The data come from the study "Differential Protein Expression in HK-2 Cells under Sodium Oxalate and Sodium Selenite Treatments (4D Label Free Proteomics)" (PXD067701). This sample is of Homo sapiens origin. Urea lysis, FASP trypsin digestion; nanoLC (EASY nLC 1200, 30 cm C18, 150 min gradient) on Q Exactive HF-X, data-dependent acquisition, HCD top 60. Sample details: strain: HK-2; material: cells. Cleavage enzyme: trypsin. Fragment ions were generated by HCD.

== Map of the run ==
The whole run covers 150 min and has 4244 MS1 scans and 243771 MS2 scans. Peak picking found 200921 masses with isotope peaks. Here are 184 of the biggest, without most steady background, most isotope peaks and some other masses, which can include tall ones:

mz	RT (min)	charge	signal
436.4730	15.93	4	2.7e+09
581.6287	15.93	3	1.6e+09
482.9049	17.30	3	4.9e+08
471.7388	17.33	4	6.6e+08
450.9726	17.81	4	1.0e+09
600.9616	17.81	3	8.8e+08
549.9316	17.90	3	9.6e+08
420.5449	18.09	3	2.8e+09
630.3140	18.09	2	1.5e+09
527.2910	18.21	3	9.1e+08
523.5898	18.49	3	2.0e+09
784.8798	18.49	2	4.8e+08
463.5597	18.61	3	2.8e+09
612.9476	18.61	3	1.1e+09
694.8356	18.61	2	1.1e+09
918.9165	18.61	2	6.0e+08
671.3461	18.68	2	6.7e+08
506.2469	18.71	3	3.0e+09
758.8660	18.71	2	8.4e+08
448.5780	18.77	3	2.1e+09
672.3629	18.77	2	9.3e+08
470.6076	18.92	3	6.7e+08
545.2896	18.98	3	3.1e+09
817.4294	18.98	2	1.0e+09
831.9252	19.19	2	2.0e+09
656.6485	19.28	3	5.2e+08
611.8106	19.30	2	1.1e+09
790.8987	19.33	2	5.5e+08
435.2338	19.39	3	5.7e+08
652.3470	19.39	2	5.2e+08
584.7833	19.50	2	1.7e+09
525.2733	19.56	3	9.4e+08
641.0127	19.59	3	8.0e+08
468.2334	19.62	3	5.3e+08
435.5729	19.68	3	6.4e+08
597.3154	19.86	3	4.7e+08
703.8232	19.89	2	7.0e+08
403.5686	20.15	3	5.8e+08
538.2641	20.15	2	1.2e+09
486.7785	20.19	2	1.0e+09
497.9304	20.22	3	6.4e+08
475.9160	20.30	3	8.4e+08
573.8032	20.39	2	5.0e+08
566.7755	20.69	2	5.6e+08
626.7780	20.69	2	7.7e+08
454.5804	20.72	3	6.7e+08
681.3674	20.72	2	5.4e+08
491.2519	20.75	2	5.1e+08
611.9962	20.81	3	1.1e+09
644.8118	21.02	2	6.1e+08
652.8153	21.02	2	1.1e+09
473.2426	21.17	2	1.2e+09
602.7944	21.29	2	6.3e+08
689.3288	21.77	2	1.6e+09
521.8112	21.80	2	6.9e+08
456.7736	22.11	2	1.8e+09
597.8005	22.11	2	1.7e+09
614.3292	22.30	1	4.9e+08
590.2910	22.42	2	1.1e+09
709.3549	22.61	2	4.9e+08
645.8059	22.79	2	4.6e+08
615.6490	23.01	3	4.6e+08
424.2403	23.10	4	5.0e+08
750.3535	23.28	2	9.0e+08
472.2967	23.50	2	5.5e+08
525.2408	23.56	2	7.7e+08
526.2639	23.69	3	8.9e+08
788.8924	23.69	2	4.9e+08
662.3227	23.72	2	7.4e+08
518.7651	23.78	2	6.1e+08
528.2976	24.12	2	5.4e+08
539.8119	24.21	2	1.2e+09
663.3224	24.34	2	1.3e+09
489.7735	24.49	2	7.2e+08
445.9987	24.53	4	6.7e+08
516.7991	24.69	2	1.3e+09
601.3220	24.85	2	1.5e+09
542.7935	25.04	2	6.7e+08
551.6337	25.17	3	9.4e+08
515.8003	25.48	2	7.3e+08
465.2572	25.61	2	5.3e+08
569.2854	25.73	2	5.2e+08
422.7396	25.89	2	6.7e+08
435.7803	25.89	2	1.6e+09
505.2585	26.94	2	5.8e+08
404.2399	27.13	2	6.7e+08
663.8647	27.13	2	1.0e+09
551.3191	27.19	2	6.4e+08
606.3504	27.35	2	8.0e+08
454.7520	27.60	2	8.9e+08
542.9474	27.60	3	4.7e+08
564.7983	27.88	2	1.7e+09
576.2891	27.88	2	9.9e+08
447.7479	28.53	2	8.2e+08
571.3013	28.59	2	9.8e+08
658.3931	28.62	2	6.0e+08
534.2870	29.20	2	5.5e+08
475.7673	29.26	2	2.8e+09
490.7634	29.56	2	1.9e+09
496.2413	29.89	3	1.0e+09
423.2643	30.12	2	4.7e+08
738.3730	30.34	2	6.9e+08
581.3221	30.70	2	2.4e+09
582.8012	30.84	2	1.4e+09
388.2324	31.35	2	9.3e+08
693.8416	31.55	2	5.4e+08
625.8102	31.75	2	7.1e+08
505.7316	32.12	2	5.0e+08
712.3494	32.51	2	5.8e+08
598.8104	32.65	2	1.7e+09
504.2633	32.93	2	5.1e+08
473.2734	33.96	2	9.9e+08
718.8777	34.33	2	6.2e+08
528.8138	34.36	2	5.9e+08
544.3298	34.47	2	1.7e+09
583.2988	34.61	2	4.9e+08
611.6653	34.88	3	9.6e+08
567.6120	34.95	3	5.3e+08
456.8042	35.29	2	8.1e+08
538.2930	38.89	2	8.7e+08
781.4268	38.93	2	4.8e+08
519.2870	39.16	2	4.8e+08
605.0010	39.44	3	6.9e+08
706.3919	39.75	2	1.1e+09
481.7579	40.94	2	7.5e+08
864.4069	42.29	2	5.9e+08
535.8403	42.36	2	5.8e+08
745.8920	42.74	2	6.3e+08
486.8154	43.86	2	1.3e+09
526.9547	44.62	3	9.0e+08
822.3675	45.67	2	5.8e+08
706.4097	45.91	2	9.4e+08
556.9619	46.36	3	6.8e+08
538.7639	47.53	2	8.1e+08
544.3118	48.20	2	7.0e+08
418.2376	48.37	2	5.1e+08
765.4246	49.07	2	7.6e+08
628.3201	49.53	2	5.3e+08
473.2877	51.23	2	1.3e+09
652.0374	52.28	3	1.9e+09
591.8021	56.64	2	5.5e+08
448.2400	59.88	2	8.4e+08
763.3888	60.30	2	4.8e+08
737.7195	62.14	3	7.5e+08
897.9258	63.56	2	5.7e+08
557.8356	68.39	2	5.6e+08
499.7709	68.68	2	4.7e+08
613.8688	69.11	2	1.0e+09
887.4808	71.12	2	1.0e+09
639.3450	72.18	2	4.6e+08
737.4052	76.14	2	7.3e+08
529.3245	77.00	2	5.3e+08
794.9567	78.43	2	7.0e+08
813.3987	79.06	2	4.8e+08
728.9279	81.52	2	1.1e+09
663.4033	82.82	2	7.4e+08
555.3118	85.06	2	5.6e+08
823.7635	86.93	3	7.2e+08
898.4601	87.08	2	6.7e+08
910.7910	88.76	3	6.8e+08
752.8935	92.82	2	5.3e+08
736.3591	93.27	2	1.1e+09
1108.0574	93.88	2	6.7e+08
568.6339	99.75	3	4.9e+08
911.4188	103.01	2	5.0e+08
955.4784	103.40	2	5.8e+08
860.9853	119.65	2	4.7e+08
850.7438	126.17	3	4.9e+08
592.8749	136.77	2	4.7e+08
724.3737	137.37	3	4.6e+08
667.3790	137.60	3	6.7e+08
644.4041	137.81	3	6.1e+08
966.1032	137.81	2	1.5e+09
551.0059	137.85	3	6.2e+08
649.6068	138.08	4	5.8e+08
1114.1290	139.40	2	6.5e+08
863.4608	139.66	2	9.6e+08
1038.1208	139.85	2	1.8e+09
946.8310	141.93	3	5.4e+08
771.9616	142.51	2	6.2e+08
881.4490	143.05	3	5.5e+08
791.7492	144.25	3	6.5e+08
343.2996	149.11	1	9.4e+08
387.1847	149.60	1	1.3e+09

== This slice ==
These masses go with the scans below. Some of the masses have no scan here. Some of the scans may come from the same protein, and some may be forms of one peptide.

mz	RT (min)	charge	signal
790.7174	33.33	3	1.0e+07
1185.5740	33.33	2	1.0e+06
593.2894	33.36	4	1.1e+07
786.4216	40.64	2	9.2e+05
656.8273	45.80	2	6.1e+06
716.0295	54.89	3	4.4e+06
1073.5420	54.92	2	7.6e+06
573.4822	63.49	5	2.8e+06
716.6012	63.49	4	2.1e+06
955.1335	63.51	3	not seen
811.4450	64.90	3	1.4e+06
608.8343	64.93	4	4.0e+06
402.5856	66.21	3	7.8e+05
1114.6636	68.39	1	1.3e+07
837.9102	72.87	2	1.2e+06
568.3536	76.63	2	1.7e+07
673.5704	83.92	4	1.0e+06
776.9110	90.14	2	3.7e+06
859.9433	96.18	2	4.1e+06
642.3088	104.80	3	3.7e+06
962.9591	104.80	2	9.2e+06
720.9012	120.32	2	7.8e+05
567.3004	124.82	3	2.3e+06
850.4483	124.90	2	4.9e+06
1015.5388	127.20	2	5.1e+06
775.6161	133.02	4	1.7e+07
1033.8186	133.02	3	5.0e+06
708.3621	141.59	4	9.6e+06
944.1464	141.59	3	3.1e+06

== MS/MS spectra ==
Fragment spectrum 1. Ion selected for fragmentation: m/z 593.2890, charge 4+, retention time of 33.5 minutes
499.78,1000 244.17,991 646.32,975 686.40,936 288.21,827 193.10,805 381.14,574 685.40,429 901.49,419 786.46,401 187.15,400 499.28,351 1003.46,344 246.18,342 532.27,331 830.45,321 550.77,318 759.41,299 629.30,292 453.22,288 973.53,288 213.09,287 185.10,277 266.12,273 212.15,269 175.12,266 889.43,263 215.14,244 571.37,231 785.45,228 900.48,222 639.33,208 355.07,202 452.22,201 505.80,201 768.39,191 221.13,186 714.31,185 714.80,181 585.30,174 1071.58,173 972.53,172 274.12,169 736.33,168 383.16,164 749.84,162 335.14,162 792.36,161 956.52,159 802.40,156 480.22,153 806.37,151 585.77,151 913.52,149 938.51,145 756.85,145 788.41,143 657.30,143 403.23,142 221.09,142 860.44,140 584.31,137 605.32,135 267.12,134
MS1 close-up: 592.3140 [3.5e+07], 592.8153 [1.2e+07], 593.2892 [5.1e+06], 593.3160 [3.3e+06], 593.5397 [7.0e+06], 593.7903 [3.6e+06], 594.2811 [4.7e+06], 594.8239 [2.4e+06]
Assigned peaks:
175.12	y1
193.10	a2
221.09	b2
288.21	y2
335.14	b6-NH3++
403.23	y3
532.27	y4
629.30	y5-NH3
646.32	y5
714.31	b12++
759.41	y6
806.37	b14++
830.45	y7
Peptide call: GYEQHAYDGKDYIALNEDLR
How sure: high

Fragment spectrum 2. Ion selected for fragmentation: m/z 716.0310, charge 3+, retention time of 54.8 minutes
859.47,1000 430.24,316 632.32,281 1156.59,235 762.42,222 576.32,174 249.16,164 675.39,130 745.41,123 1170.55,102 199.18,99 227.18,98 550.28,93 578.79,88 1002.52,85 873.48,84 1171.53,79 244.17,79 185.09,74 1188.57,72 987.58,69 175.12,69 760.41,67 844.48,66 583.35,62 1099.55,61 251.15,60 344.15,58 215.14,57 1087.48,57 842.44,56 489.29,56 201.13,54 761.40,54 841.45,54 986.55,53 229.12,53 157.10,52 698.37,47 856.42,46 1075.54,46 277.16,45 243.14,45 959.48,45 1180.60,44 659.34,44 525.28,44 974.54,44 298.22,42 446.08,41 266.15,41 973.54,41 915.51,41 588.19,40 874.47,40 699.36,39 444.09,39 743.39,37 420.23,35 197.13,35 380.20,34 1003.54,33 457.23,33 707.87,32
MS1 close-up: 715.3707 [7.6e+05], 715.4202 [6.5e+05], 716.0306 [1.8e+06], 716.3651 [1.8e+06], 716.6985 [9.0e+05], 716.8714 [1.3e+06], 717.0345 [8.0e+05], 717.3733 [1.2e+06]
Assigned peaks:
157.10	int. GV
175.12	y1
185.09	int. PS
197.13	int. VP
199.18	a2
201.13	int. TV
227.18	b2
298.22	b3
430.24	y8++
489.29	y4
576.32	y5
583.35	b6
675.39	y6
743.39	b7
762.42	y7
841.45	y8-H2O
842.44	y8-NH3
859.47	y8
1087.48	b10
1170.55	b11-H2O
1171.53	b11-NH3
Peptide call: LLAEGVC(cam)DNDTVPSVSSINR
How sure: very high

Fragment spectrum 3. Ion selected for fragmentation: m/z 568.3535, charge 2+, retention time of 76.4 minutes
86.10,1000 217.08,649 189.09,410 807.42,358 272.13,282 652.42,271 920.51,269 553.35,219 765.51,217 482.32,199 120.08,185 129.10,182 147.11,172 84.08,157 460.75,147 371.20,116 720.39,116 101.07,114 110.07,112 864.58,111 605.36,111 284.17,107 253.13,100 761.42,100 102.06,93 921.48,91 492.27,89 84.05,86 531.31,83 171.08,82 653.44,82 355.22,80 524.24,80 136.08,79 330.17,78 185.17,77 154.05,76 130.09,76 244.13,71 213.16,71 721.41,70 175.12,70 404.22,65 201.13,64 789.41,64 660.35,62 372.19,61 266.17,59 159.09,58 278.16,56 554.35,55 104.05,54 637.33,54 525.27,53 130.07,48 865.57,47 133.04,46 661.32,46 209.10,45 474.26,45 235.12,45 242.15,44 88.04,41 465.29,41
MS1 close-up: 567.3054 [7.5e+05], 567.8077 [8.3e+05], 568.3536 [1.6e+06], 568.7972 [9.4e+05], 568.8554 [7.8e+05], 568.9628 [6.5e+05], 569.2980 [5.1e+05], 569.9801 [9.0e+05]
Assigned peaks:
86.10	immonium L/I
88.04	a1
175.12	y1
244.13	a3
272.13	b3
371.20	b4
465.29	y4-NH3
482.32	y4
553.35	y5
652.42	y6
765.51	y7
864.58	y8
Peptide call: DGVVLVAPPLR
How sure: very high

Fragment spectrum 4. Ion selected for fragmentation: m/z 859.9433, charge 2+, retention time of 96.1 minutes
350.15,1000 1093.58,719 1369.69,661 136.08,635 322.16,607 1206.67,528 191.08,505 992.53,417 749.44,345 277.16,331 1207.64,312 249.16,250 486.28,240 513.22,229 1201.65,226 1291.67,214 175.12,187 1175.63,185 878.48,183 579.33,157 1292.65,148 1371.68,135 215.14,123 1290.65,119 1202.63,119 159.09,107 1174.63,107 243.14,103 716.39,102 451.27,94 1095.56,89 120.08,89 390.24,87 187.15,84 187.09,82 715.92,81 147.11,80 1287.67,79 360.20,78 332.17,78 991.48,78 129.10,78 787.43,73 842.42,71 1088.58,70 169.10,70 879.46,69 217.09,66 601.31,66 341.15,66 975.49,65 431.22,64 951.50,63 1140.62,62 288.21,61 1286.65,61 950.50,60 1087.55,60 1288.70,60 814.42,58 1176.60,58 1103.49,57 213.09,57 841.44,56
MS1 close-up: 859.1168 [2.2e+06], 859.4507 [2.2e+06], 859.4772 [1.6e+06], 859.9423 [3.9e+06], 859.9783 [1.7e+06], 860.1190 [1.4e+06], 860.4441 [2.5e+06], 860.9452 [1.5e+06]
Assigned peaks:
136.08	immonium Y
159.09	immonium W
175.12	y1
187.15	int. LT-CO
215.14	int. LT
249.16	int. YL-CO
277.16	int. YL
288.21	y2
322.16	a2
350.15	b2
513.22	b3
579.33	y4
749.44	y6
878.48	y7
992.53	y8
1093.58	y9
1206.67	y10
Peptide call: YWYLTNEGIQYLR
How sure: very high

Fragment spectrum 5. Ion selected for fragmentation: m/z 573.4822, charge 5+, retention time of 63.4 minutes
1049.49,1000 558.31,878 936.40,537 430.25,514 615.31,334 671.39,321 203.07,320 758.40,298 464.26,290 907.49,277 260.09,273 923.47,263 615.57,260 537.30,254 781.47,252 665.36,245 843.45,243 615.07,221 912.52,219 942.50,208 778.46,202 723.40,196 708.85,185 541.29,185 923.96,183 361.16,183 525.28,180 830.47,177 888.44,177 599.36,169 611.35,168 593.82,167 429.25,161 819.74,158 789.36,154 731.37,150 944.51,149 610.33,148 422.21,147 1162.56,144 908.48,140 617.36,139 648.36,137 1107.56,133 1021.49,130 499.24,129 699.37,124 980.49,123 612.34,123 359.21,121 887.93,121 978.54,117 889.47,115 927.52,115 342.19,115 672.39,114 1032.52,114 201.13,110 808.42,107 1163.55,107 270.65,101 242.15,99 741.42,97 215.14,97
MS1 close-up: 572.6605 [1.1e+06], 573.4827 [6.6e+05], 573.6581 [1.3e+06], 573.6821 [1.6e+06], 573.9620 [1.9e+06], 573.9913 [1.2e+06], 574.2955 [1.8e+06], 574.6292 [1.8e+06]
Assigned peaks:
203.07	b2
242.15	y6+++
260.09	b3
525.28	y9++
593.82	y10++
611.35	y5
699.37	y18+++
708.85	y12++
758.40	y13++
781.47	y7
819.74	y21+++
887.93	y15++
888.44	y15++ 13C
912.52	y8
Peptide call: SDGFPTYHLAC(cam)VVDDHHMGISHVLR
How sure: high

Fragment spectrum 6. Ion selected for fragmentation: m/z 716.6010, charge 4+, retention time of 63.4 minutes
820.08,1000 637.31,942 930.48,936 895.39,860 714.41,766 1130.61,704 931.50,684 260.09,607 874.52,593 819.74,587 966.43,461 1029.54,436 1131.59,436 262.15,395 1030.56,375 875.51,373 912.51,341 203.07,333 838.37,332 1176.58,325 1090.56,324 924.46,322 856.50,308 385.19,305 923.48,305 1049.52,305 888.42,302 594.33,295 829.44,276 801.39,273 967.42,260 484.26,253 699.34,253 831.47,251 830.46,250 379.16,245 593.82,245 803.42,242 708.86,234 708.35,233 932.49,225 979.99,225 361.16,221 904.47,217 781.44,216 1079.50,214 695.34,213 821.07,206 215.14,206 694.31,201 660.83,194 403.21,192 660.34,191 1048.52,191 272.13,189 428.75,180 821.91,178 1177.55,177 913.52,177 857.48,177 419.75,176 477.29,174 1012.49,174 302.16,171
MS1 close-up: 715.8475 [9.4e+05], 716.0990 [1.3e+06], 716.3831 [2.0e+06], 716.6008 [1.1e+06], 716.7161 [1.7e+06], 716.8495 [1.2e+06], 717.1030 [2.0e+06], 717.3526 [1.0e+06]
Same neutral mass as scan 5, at another charge and at about the same time. Shared peaks include that scan's b2, b3, y8, y10++ and y21+++.
Assigned peaks:
203.07	b2
260.09	b3
593.82	y10++
594.33	y5-NH3
699.34	y18+++
819.74	y21+++
820.08	y21+++ 13C
912.51	y8
967.42	b17-H2O++
979.99	y17++
1048.52	y18++
Peptide call: SDGFPTYHLAC(cam)VVDDHHMGISHVLR
How sure: high

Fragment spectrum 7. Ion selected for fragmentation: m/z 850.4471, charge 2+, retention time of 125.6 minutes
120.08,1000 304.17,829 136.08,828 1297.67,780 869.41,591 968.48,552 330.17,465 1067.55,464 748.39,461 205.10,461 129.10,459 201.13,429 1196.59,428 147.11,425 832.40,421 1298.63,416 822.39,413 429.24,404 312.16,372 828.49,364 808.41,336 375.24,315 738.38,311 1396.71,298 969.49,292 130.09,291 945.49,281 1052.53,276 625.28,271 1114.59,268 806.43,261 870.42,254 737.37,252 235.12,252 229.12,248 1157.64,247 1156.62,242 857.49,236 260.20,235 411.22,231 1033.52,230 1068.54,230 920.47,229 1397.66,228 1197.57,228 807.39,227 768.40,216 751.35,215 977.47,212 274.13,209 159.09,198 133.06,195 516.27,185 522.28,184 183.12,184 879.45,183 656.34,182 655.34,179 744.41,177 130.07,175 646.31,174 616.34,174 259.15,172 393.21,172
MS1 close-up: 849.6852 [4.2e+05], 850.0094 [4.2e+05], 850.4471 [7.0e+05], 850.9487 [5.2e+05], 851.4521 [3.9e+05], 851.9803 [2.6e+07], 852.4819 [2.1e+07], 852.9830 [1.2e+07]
Assigned peaks:
120.08	immonium F
129.10	y1-H2O
130.09	y1-NH3
136.08	immonium Y
147.11	y1
205.10	b2
304.17	b3
330.17	y3-NH3
429.24	int. VVTE
625.28	y5
738.38	y6
748.39	y13++
768.40	y14-NH3++
869.41	y7
968.48	y8
1067.55	y9
1196.59	y10
1396.71	y12
Peptide call: FGVVTEVVMIYDAEK
How sure: very high

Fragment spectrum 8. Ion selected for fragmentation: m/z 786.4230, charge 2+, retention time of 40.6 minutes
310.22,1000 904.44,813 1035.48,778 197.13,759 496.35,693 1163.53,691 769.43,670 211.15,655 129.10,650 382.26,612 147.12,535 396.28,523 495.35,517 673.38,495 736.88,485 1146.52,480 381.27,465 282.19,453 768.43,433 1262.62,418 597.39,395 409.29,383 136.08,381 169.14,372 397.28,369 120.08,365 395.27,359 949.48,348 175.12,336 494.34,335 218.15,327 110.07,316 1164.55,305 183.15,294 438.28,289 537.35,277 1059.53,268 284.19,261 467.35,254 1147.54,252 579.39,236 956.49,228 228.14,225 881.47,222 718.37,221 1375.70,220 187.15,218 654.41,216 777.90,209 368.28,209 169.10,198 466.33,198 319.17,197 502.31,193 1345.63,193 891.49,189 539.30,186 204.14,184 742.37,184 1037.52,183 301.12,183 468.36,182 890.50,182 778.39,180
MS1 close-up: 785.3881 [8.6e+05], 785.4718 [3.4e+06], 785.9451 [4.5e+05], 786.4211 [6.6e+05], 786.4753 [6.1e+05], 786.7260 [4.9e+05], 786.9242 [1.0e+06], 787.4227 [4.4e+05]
Assigned peaks:
129.10	y1-H2O
147.12	y1
169.14	a2
197.13	b2
218.15	y2
301.12	int. DAN
310.22	b3
409.29	b4
502.31	y5
537.35	b5
718.37	y7
736.88	y14++
777.90	p-NH3++
904.44	y9
1035.48	y10
1146.52	y11-NH3
1163.53	y11
1262.62	y12
1375.70	y13
Peptide call: VPLVQMGETDANVAK
How sure: very high

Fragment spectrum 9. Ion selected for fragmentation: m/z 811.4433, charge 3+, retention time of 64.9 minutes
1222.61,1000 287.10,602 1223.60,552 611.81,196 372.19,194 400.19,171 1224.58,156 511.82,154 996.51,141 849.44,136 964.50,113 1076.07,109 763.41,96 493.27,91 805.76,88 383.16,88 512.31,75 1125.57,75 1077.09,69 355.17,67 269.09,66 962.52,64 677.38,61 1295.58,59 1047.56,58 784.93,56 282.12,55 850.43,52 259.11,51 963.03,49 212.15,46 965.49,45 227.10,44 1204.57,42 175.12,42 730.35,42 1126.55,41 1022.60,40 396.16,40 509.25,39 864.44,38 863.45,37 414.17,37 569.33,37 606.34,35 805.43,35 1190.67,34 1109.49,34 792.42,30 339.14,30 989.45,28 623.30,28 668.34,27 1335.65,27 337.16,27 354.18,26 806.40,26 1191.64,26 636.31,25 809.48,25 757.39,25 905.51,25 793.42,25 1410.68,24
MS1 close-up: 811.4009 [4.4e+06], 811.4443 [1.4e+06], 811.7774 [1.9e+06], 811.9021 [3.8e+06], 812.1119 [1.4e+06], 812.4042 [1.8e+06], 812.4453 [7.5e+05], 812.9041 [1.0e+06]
Assigned peaks:
175.12	y1
282.12	b3
339.14	b4
396.16	b5
509.25	b6
511.82	y9++
569.33	y10++
763.41	y22+++
784.93	y15++
805.43	p-H2O+++
805.76	p-NH3+++
809.48	y7
864.44	b9
905.51	y17++
962.52	y18++
1022.60	y9
1047.56	y20++
1076.07	y21++
1410.68	b15
Peptide call: SGHGGLNQLGGAFVN(deam)GRPLPEVVR
How sure: high

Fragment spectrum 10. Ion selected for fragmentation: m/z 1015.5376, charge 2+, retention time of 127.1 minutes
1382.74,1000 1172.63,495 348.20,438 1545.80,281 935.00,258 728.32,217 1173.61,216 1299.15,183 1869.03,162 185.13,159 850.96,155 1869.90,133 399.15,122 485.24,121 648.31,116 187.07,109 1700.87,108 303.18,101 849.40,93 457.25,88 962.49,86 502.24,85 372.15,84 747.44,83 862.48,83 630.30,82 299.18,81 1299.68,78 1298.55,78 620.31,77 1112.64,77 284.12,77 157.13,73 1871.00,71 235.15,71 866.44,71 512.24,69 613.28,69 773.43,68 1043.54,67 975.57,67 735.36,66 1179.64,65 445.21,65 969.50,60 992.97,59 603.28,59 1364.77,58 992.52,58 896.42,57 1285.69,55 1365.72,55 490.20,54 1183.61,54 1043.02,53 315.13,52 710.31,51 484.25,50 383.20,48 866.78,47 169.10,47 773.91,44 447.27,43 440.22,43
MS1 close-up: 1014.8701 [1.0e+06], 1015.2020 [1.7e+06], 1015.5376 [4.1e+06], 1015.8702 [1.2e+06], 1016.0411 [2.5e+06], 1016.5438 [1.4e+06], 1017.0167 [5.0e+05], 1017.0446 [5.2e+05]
Assigned peaks:
187.07	b2
299.18	int. QGL
315.13	b3
372.15	b4
457.25	a5
485.24	b5
620.31	a6
630.30	b6-H2O
648.31	b6
735.36	y7
773.43	y14++
849.40	y8
962.49	y9
1172.63	y11
1364.77	y13-H2O
1365.72	b13-NH3
1382.74	b13
1545.80	y14
Peptide call: GEQGLYPLPLLNSTLDDGK
How sure: very high

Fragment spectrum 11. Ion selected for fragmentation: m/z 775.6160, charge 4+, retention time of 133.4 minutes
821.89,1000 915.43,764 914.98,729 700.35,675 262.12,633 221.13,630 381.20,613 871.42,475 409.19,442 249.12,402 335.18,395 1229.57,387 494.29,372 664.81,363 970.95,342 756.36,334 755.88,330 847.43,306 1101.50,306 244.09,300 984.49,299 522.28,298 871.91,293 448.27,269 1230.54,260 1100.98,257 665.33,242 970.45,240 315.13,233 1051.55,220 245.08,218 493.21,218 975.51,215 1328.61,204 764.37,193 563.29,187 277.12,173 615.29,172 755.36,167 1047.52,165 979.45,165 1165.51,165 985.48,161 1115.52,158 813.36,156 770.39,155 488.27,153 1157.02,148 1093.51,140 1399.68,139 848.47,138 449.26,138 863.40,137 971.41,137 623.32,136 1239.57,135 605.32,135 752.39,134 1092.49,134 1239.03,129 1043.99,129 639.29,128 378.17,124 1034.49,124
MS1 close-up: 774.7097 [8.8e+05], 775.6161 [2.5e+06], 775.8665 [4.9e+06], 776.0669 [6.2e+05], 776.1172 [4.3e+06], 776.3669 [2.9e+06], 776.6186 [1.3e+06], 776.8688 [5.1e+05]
Assigned peaks:
221.13	int. TF-CO
244.09	int. DQ
249.12	int. TF
262.12	b3
277.12	int. FE
315.13	int. DQA
335.18	y3
378.17	int. TFE
381.20	a4
409.19	b4
448.27	y4
522.28	b5
563.29	y5
605.32	b6-H2O
615.29	y10++
623.32	b6
664.81	y11++
700.35	y6
752.39	b7-H2O
755.36	y13-H2O++
764.37	y13++
770.39	b7
813.36	y14-NH3++
821.89	y14++
847.43	y7
871.42	y15++
970.45	y17-NH3++
970.95	y17-NH3++ 13C
984.49	y8
1034.49	y18-H2O++
1092.49	y19-NH3++
1100.98	y19++
1115.52	y9
1157.02	y20-NH3++
1165.51	y20++
1229.57	y10
1230.54	y21-NH3++
1239.03	y21++
1328.61	y11
1399.68	y12
Peptide call: GFGFITFEDEQSVDQAVNMHFHDIMGK
How sure: very high

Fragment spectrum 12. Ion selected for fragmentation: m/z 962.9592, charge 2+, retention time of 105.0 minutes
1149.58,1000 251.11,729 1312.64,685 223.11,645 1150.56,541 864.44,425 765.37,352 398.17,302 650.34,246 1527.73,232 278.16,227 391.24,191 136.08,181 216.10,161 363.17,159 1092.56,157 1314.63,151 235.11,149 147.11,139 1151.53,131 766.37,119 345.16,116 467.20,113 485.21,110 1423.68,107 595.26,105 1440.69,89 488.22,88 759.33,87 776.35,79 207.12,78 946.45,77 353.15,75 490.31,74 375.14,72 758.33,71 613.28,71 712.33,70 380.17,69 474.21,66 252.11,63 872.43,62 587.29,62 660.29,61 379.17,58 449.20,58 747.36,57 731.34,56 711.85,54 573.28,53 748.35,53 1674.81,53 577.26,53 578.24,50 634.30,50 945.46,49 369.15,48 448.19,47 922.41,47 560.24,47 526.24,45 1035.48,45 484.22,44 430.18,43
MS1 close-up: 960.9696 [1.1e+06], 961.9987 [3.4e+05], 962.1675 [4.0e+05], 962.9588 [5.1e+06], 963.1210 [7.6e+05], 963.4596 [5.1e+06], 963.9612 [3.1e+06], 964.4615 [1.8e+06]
Assigned peaks:
136.08	immonium Y
147.11	y1
207.12	int. FS-CO
216.10	int. SQ
223.11	a2
235.11	int. FS
251.11	b2
278.16	y2
345.16	int. FSQ-H2O
363.17	int. FSQ
391.24	y3
398.17	b3
467.20	b4-H2O
485.21	b4
488.22	int. DC(cam)VI
490.31	y4
595.26	b5-H2O
650.34	y5
711.85	y12-H2O++
712.33	y12-NH3++
747.36	y6-H2O
748.35	y6-NH3
758.33	b6-H2O
765.37	y6
864.44	y7
1092.56	y9
1149.58	y10
1312.64	y11
1423.68	y12-NH3
1440.69	y12
1527.73	y13
1674.81	y14
Peptide call: SYFSQYGEVVDC(cam)VIMK
How sure: very high

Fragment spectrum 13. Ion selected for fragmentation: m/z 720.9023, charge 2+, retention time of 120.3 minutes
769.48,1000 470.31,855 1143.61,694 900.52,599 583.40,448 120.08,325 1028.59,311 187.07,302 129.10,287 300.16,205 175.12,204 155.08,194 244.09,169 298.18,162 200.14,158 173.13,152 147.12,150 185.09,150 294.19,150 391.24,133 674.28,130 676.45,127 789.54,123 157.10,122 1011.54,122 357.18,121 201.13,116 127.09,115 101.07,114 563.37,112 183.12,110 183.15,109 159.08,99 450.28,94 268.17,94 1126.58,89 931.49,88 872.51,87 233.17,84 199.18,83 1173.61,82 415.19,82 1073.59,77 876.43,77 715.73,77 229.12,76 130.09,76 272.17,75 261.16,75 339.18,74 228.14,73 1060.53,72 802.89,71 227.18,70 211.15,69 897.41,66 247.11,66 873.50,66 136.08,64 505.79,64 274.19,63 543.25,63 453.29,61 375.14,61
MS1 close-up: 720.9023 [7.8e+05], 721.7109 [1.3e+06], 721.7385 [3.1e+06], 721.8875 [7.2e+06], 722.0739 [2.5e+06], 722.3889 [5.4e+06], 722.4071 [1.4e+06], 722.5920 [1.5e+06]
Assigned peaks:
101.07	immonium Q
127.09	a2
129.10	y1-H2O
130.09	y1-NH3
147.12	y1
155.08	b2
268.17	b3
931.49	y7
1060.53	y8
1173.61	y9
Peptide call: GPILELEQWIDK
How sure: moderate

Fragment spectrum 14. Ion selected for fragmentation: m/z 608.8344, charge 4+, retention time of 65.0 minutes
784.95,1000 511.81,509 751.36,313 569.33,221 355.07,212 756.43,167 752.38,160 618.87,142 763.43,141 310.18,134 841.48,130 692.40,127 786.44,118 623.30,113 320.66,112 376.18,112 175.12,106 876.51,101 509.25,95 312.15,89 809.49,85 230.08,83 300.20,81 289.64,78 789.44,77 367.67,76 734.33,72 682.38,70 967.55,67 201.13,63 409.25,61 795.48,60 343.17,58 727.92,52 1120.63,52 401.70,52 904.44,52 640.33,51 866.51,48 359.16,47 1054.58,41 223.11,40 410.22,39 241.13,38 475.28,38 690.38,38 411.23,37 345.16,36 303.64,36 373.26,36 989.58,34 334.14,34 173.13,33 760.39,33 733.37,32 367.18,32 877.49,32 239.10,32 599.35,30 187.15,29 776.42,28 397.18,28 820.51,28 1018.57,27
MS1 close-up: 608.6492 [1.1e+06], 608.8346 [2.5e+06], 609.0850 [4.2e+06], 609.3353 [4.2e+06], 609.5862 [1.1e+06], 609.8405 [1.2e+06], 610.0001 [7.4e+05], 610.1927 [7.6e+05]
Same neutral mass as scan 9, in a different charge state and at about the same time. Shared peaks include scan 9's b6, y1, y7, y9++, y10++, y15++ and y22+++.
Assigned peaks:
175.12	y1
303.64	b7-NH3++
312.15	b7++
367.18	b8-H2O++
367.67	b8-NH3++
373.26	y3
376.18	b8++
509.25	b6
511.81	y9++
569.33	y10++
599.35	y5
618.87	y11++
623.30	b7
692.40	y12++
727.92	y13++
734.33	b8-NH3
751.36	b8
756.43	y14++
763.43	y22+++
776.42	y15-NH3++
784.95	y15++
809.49	y7
841.48	y16++
904.44	b10-NH3
1120.63	y10-NH3
Peptide call: SGHGGLNQLGGAFVN(deam)GRPLPEVVR
How sure: very high

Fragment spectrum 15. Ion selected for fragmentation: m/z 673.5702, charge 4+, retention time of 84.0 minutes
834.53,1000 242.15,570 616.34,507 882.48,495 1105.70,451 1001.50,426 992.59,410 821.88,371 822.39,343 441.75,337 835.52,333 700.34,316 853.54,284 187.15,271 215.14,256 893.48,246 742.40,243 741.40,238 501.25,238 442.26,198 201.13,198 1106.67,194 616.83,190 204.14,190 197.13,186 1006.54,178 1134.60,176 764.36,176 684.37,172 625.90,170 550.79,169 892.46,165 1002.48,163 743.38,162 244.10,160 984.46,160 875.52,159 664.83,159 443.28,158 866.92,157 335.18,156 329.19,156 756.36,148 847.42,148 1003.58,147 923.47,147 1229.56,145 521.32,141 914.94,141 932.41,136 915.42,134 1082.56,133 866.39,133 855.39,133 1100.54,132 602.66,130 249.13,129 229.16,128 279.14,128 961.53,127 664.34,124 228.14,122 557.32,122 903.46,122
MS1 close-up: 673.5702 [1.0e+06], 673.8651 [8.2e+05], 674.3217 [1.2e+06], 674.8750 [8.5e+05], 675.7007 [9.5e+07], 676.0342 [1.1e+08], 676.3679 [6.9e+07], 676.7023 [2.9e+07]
Relative to scan 11, the neutral mass is about 408.18 Da lighter. Shared peaks include scan 11's y3, y6, y7, y10, y13++ and y14++. Shifted by that mass: scan 11's b6 to 215.14 (b2 here).
Assigned peaks:
187.15	a2
197.13	b2-H2O
204.14	y2
215.14	b2
335.18	y3
700.34	y6
764.36	y13++
821.88	y14++
847.42	y7
914.94	y16++
932.41	b8-H2O
984.46	y8
1229.56	y10
Peptide call: ITFEDEQSVDQAVNMHFHDIMGK
How sure: high

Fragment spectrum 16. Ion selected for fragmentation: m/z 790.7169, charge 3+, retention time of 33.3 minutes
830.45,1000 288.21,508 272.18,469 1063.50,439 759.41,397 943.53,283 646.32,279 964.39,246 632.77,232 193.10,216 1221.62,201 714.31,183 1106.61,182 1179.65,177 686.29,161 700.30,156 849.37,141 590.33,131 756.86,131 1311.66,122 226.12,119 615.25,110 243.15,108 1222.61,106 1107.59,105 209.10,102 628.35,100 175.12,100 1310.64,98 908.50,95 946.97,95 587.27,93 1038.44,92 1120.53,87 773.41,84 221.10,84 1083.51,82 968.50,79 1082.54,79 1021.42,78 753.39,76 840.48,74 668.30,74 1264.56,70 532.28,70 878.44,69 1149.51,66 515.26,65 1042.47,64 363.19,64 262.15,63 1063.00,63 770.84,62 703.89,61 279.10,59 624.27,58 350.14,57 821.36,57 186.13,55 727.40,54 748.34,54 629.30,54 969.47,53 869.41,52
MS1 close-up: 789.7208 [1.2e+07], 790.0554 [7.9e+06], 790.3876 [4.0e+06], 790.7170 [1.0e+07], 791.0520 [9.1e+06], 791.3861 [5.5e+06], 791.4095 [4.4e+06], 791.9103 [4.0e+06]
Same neutral mass as scan 1, in a different charge state and at about the same time. Recurring here: scan 1's b2, b12++, y1, y2, y4, y5, y6 and y7.
Assigned peaks:
175.12	y1
186.13	int. GK
193.10	a2
221.10	b2
279.10	int. YD
288.21	y2
350.14	b3
532.28	y4
615.25	b5
624.27	b11-NH3++
629.30	y5-NH3
632.77	b11++
646.32	y5
686.29	b6
703.89	y12++
714.31	b12++
759.41	y6
770.84	b13++
821.36	a7
830.45	y7
849.37	b7
878.44	y15++
943.53	y8
946.97	y16++
964.39	b8
1021.42	b9
1106.61	y9
1149.51	b10
1221.62	y10
Peptide call: GYEQHAYDGKDYIALNEDLR
How sure: very high

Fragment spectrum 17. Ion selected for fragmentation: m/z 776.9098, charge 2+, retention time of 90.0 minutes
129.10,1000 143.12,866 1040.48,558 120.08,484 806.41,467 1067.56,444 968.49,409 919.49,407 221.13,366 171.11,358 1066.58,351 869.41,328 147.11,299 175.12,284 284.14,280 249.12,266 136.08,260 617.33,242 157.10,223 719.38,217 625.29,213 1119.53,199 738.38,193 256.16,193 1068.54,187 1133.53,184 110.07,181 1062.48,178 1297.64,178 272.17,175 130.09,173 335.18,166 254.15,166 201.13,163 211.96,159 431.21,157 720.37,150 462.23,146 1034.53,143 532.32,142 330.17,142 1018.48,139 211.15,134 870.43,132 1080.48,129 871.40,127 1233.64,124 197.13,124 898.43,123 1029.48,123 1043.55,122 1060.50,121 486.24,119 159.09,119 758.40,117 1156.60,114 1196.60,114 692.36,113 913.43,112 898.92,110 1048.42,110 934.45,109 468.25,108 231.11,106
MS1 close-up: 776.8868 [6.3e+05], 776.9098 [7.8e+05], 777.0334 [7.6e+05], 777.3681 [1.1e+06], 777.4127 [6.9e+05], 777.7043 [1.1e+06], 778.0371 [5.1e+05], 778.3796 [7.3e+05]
Compared with scan 7, the neutral mass is about 147.07 Da lighter. Shared peaks include that scan's y1, y5, y6, y7, y8, y9 and y10. Shifted by that mass: that scan's b3 to 157.10 (b2 here).
Assigned peaks:
129.10	a2
130.09	y1-NH3
136.08	immonium Y
147.11	y1
157.10	b2
330.17	y3-NH3
462.23	y4
468.25	b5-H2O
625.29	y5
720.37	y6-H2O
738.38	y6
869.41	y7
968.49	y8
1067.56	y9
1196.60	y10
1297.64	y11
Peptide call: GVVTEVVMIYDAEK
How sure: very high

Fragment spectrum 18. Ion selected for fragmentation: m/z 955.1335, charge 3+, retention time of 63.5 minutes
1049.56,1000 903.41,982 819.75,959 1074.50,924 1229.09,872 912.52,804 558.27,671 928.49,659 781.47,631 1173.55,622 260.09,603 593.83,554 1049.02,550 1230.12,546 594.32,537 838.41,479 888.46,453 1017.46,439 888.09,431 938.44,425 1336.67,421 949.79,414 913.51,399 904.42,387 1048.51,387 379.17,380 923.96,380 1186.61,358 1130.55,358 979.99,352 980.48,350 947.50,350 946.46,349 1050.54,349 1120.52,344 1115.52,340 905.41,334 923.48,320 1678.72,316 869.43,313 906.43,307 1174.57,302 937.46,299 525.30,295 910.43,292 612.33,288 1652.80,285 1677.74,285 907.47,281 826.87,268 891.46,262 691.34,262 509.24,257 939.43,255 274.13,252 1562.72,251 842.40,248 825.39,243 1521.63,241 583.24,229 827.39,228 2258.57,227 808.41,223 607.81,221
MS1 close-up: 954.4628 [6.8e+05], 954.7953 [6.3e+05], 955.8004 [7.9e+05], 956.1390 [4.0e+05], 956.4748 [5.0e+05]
Same neutral mass as scan 6, in a different charge state and at about the same time. Recurring here: that scan's b3, y8, y17++ and y18++.
Assigned peaks:
260.09	b3
509.24	int. FPTY
525.30	y9++
781.47	y7
912.52	y8
979.99	y17++
1048.51	y18++
1049.56	y9
1186.61	y10
1229.09	y21++
1562.72	b14
1677.74	b15
Peptide call: SDGFPTYHLAC(cam)VVDDHHMGISHVLR
How sure: high

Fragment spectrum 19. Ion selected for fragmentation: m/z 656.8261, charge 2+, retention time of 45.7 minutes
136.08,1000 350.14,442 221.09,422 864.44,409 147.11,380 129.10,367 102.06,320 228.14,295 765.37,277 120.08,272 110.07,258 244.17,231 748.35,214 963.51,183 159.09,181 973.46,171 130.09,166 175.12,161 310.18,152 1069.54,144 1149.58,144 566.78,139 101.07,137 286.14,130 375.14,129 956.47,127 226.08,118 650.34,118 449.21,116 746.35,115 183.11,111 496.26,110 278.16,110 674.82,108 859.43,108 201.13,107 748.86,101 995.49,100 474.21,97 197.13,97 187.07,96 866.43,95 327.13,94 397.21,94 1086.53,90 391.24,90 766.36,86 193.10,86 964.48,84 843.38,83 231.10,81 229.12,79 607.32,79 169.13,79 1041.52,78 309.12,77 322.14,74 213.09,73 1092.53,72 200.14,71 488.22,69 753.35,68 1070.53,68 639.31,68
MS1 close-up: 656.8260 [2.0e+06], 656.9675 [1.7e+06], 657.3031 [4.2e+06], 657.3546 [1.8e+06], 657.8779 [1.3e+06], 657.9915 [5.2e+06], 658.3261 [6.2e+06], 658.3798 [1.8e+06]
Against scan 12, this peptide measures about 612.27 Da lighter. Shared peaks include scan 12's y1, y2, y3, y5, y6, y7 and y10.
Assigned peaks:
102.06	immonium E
129.10	y1-H2O
130.09	y1-NH3
136.08	immonium Y
147.11	y1
187.07	int. GE
193.10	a2
201.13	int. EV-CO
221.09	b2
229.12	int. EV
278.16	y2
286.14	int. GEV
322.14	a3
350.14	b3
375.14	int. VDC(cam)
391.24	y3
449.21	b4
474.21	int. VVDC(cam)
488.22	int. DC(cam)VI
566.78	y10-NH3++
650.34	y5
748.35	y6-NH3
765.37	y6
864.44	y7
963.51	y8
1149.58	y10
Peptide call: YGEVVDC(cam)VIMK
How sure: very high

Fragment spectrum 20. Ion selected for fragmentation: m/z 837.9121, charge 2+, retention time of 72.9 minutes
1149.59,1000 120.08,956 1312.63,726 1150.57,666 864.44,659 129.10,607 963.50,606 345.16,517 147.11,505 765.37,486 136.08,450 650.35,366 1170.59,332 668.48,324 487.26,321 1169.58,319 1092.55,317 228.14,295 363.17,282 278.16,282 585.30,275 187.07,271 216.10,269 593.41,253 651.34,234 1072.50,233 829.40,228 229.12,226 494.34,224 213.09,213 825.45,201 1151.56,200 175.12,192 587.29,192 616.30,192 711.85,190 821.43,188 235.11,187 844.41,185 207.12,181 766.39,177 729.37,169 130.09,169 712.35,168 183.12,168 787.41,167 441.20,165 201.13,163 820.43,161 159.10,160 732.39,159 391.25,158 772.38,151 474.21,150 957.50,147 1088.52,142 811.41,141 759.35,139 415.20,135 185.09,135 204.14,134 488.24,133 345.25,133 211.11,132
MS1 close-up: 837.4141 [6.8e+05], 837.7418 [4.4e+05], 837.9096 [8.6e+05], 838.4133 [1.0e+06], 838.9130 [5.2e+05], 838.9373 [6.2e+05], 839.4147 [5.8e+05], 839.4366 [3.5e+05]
Compared with scan 12, this peptide measures about 250.09 Da lighter. The peaks in common include scan 12's y2, y3, y5, y6, y7, y9, y10 and y11. Shifted by that mass: scan 12's b4 to 235.11 (b2 here).
Assigned peaks:
120.08	immonium F
129.10	y1-H2O
130.09	y1-NH3
136.08	immonium Y
147.11	y1
187.07	int. GE
201.13	int. EV-CO
207.12	a2
211.11	int. EV-H2O
216.10	int. SQ
229.12	int. EV
235.11	b2
278.16	y2
345.16	b3-H2O
363.17	b3
391.25	y3
650.35	y5
711.85	y12-H2O++
712.35	y12-NH3++
765.37	y6
829.40	p-NH3++
864.44	y7
963.50	y8
1092.55	y9
1149.59	y10
1312.63	y11
Peptide call: FSQYGEVVDC(cam)VIMK
How sure: very high

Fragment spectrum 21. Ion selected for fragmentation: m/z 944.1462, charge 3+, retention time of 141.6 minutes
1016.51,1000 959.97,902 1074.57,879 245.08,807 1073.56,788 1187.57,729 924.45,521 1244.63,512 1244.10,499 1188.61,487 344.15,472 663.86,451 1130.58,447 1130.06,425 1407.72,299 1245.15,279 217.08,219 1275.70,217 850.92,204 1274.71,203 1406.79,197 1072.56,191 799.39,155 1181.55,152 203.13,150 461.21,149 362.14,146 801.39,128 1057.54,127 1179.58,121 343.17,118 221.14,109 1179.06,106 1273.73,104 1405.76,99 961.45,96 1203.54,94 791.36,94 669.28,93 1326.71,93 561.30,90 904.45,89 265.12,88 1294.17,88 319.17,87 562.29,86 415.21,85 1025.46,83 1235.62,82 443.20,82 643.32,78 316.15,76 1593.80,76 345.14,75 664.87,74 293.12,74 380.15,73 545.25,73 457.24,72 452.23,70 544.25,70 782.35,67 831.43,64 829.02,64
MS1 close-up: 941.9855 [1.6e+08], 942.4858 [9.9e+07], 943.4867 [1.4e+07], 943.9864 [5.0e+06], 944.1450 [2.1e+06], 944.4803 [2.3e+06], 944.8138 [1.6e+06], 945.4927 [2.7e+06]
Assigned peaks:
217.08	a2
245.08	b2
316.15	a3
343.17	int. LDN
344.15	b3
452.23	y3
457.24	b4
663.86	y10++
669.28	b6-NH3
782.35	b7-NH3
799.39	b7
801.39	y12++
831.43	y6
850.92	y13++
924.45	y14++
959.97	y15++
1016.51	y16++
1057.54	y8
1130.06	y18++
1130.58	b10
1179.06	y19-NH3++
1181.55	b20-NH3++
1187.57	y19++
1235.62	y20-NH3++
1244.10	y20++
1326.71	y10
Peptide call: DEVLDNLLAFVC(cam)DIRPEIHENYR
How sure: very high

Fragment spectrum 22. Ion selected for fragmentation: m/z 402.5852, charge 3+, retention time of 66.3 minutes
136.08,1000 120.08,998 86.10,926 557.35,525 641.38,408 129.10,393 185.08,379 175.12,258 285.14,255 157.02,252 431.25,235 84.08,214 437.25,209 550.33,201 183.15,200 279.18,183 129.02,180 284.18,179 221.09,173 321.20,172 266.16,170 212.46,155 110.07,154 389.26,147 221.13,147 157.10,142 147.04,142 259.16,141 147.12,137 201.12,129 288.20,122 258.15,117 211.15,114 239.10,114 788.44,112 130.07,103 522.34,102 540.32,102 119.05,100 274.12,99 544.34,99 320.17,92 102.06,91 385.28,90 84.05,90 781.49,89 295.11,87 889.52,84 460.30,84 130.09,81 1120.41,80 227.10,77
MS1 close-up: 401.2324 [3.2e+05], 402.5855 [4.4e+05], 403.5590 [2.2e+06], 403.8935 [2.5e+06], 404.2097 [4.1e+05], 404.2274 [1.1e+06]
Assigned peaks:
84.05	immonium E-H2O
86.10	immonium L/I
102.06	immonium E
175.12	y1
183.15	a2
211.15	b2
279.18	y5++
288.20	y2
389.26	y3
437.25	b4
460.30	y4
540.32	y5-NH3
550.33	b5
557.35	y5
Peptide call: LPPEIVPATLR
How sure: very high

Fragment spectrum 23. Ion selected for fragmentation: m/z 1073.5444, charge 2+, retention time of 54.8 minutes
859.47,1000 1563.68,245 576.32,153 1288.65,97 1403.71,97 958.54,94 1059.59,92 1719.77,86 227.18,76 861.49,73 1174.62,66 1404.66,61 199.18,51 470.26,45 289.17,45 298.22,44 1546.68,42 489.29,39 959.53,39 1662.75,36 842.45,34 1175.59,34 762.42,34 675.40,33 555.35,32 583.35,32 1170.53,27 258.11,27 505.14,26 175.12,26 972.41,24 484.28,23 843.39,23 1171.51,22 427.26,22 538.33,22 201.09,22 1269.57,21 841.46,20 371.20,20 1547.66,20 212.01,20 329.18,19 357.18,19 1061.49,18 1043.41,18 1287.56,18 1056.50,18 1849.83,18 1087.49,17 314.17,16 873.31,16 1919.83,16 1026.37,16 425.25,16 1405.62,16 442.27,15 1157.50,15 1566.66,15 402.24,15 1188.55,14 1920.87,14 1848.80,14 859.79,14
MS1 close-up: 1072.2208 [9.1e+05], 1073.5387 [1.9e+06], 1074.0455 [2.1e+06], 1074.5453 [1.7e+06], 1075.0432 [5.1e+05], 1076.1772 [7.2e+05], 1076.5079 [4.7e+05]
Same neutral mass as scan 2, at another charge and at about the same time. Recurring here: scan 2's b3, b6, b10, y1, y4, y5, y7 and y8.
Assigned peaks:
175.12	y1
199.18	a2
201.09	int. AE
227.18	b2
258.11	int. AEG
289.17	y2
298.22	b3
314.17	int. LAE
357.18	int. AEGV
371.20	int. LAEG
402.24	y3
427.26	b4
484.28	b5
489.29	y4
505.14	int. C(cam)DND
555.35	a6
576.32	y5
583.35	b6
762.42	y7
841.46	y8-H2O
842.45	y8-NH3
859.47	y8
958.54	y9
1059.59	y10
1087.49	b10
1170.53	b11-H2O
1171.51	b11-NH3
1174.62	y11
1188.55	b11
1269.57	b12-H2O
1288.65	y12
1403.71	y13
1546.68	y14-NH3
Peptide call: LLAEGVC(cam)DNDTVPSVSSINR
How sure: very high

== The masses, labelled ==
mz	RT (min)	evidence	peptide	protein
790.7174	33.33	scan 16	GYEQHAYDGKDYIALNEDLR	HLA-H
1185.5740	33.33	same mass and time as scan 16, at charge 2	GYEQHAYDGKDYIALNEDLR	HLA-H
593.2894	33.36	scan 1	GYEQHAYDGKDYIALNEDLR	HLA-H
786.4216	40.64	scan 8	VPLVQMGETDANVAK	MMAB
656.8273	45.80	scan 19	YGEVVDC(cam)VIMK	DAZAP1
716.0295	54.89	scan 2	LLAEGVC(cam)DNDTVPSVSSINR	PAX8
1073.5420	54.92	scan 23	LLAEGVC(cam)DNDTVPSVSSINR	PAX8
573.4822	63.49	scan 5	SDGFPTYHLAC(cam)VVDDHHMGISHVLR	EARS2
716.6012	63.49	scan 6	SDGFPTYHLAC(cam)VVDDHHMGISHVLR	EARS2
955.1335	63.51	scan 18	SDGFPTYHLAC(cam)VVDDHHMGISHVLR	EARS2
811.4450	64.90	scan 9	SGHGGLNQLGGAFVN(deam)GRPLPEVVR	PAX8
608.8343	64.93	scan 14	SGHGGLNQLGGAFVN(deam)GRPLPEVVR	PAX8
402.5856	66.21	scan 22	LPPEIVPATLR	RPS10
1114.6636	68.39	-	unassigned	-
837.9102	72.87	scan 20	FSQYGEVVDC(cam)VIMK	DAZAP1
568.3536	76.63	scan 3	DGVVLVAPPLR	LSM3
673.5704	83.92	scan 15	ITFEDEQSVDQAVNMHFHDIMGK	DAZAP1
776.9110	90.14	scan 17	GVVTEVVMIYDAEK	DAZAP1
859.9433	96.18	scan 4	YWYLTNEGIQYLR	RPS10
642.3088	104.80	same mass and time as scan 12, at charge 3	SYFSQYGEVVDC(cam)VIMK	DAZAP1
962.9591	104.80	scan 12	SYFSQYGEVVDC(cam)VIMK	DAZAP1
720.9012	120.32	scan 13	GPILELEQWIDK (uncertain)	MMAB, if the peptide is right
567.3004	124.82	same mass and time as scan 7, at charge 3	FGVVTEVVMIYDAEK	DAZAP1
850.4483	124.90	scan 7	FGVVTEVVMIYDAEK	DAZAP1
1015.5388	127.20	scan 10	GEQGLYPLPLLNSTLDDGK	PAX8
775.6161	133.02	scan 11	GFGFITFEDEQSVDQAVNMHFHDIMGK	DAZAP1
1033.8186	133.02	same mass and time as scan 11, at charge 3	GFGFITFEDEQSVDQAVNMHFHDIMGK	DAZAP1
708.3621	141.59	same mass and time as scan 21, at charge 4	DEVLDNLLAFVC(cam)DIRPEIHENYR	ATP6V1G1
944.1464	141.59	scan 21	DEVLDNLLAFVC(cam)DIRPEIHENYR	ATP6V1G1

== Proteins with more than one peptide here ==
- Scans 2, 9, 10, 14 and 23: 3 peptides of Paired box protein Pax-8 (PAX8, Q06710). These scans cover residues 8-31, 111-130 and 257-275 of its 450 residues.
- Scans 4 and 22: 2 peptides of Small ribosomal subunit protein eS10 (RPS10, P46783). These scans cover residues 68-80 and 85-95 of its 165 residues.
- Scans 7, 11, 12, 15, 17, 19 and 20: 7 peptides of DAZ-associated protein 1 (DAZAP1, Q96EP5). These scans cover residues 28-43, 136-150 and 155-181 of its 407 residues.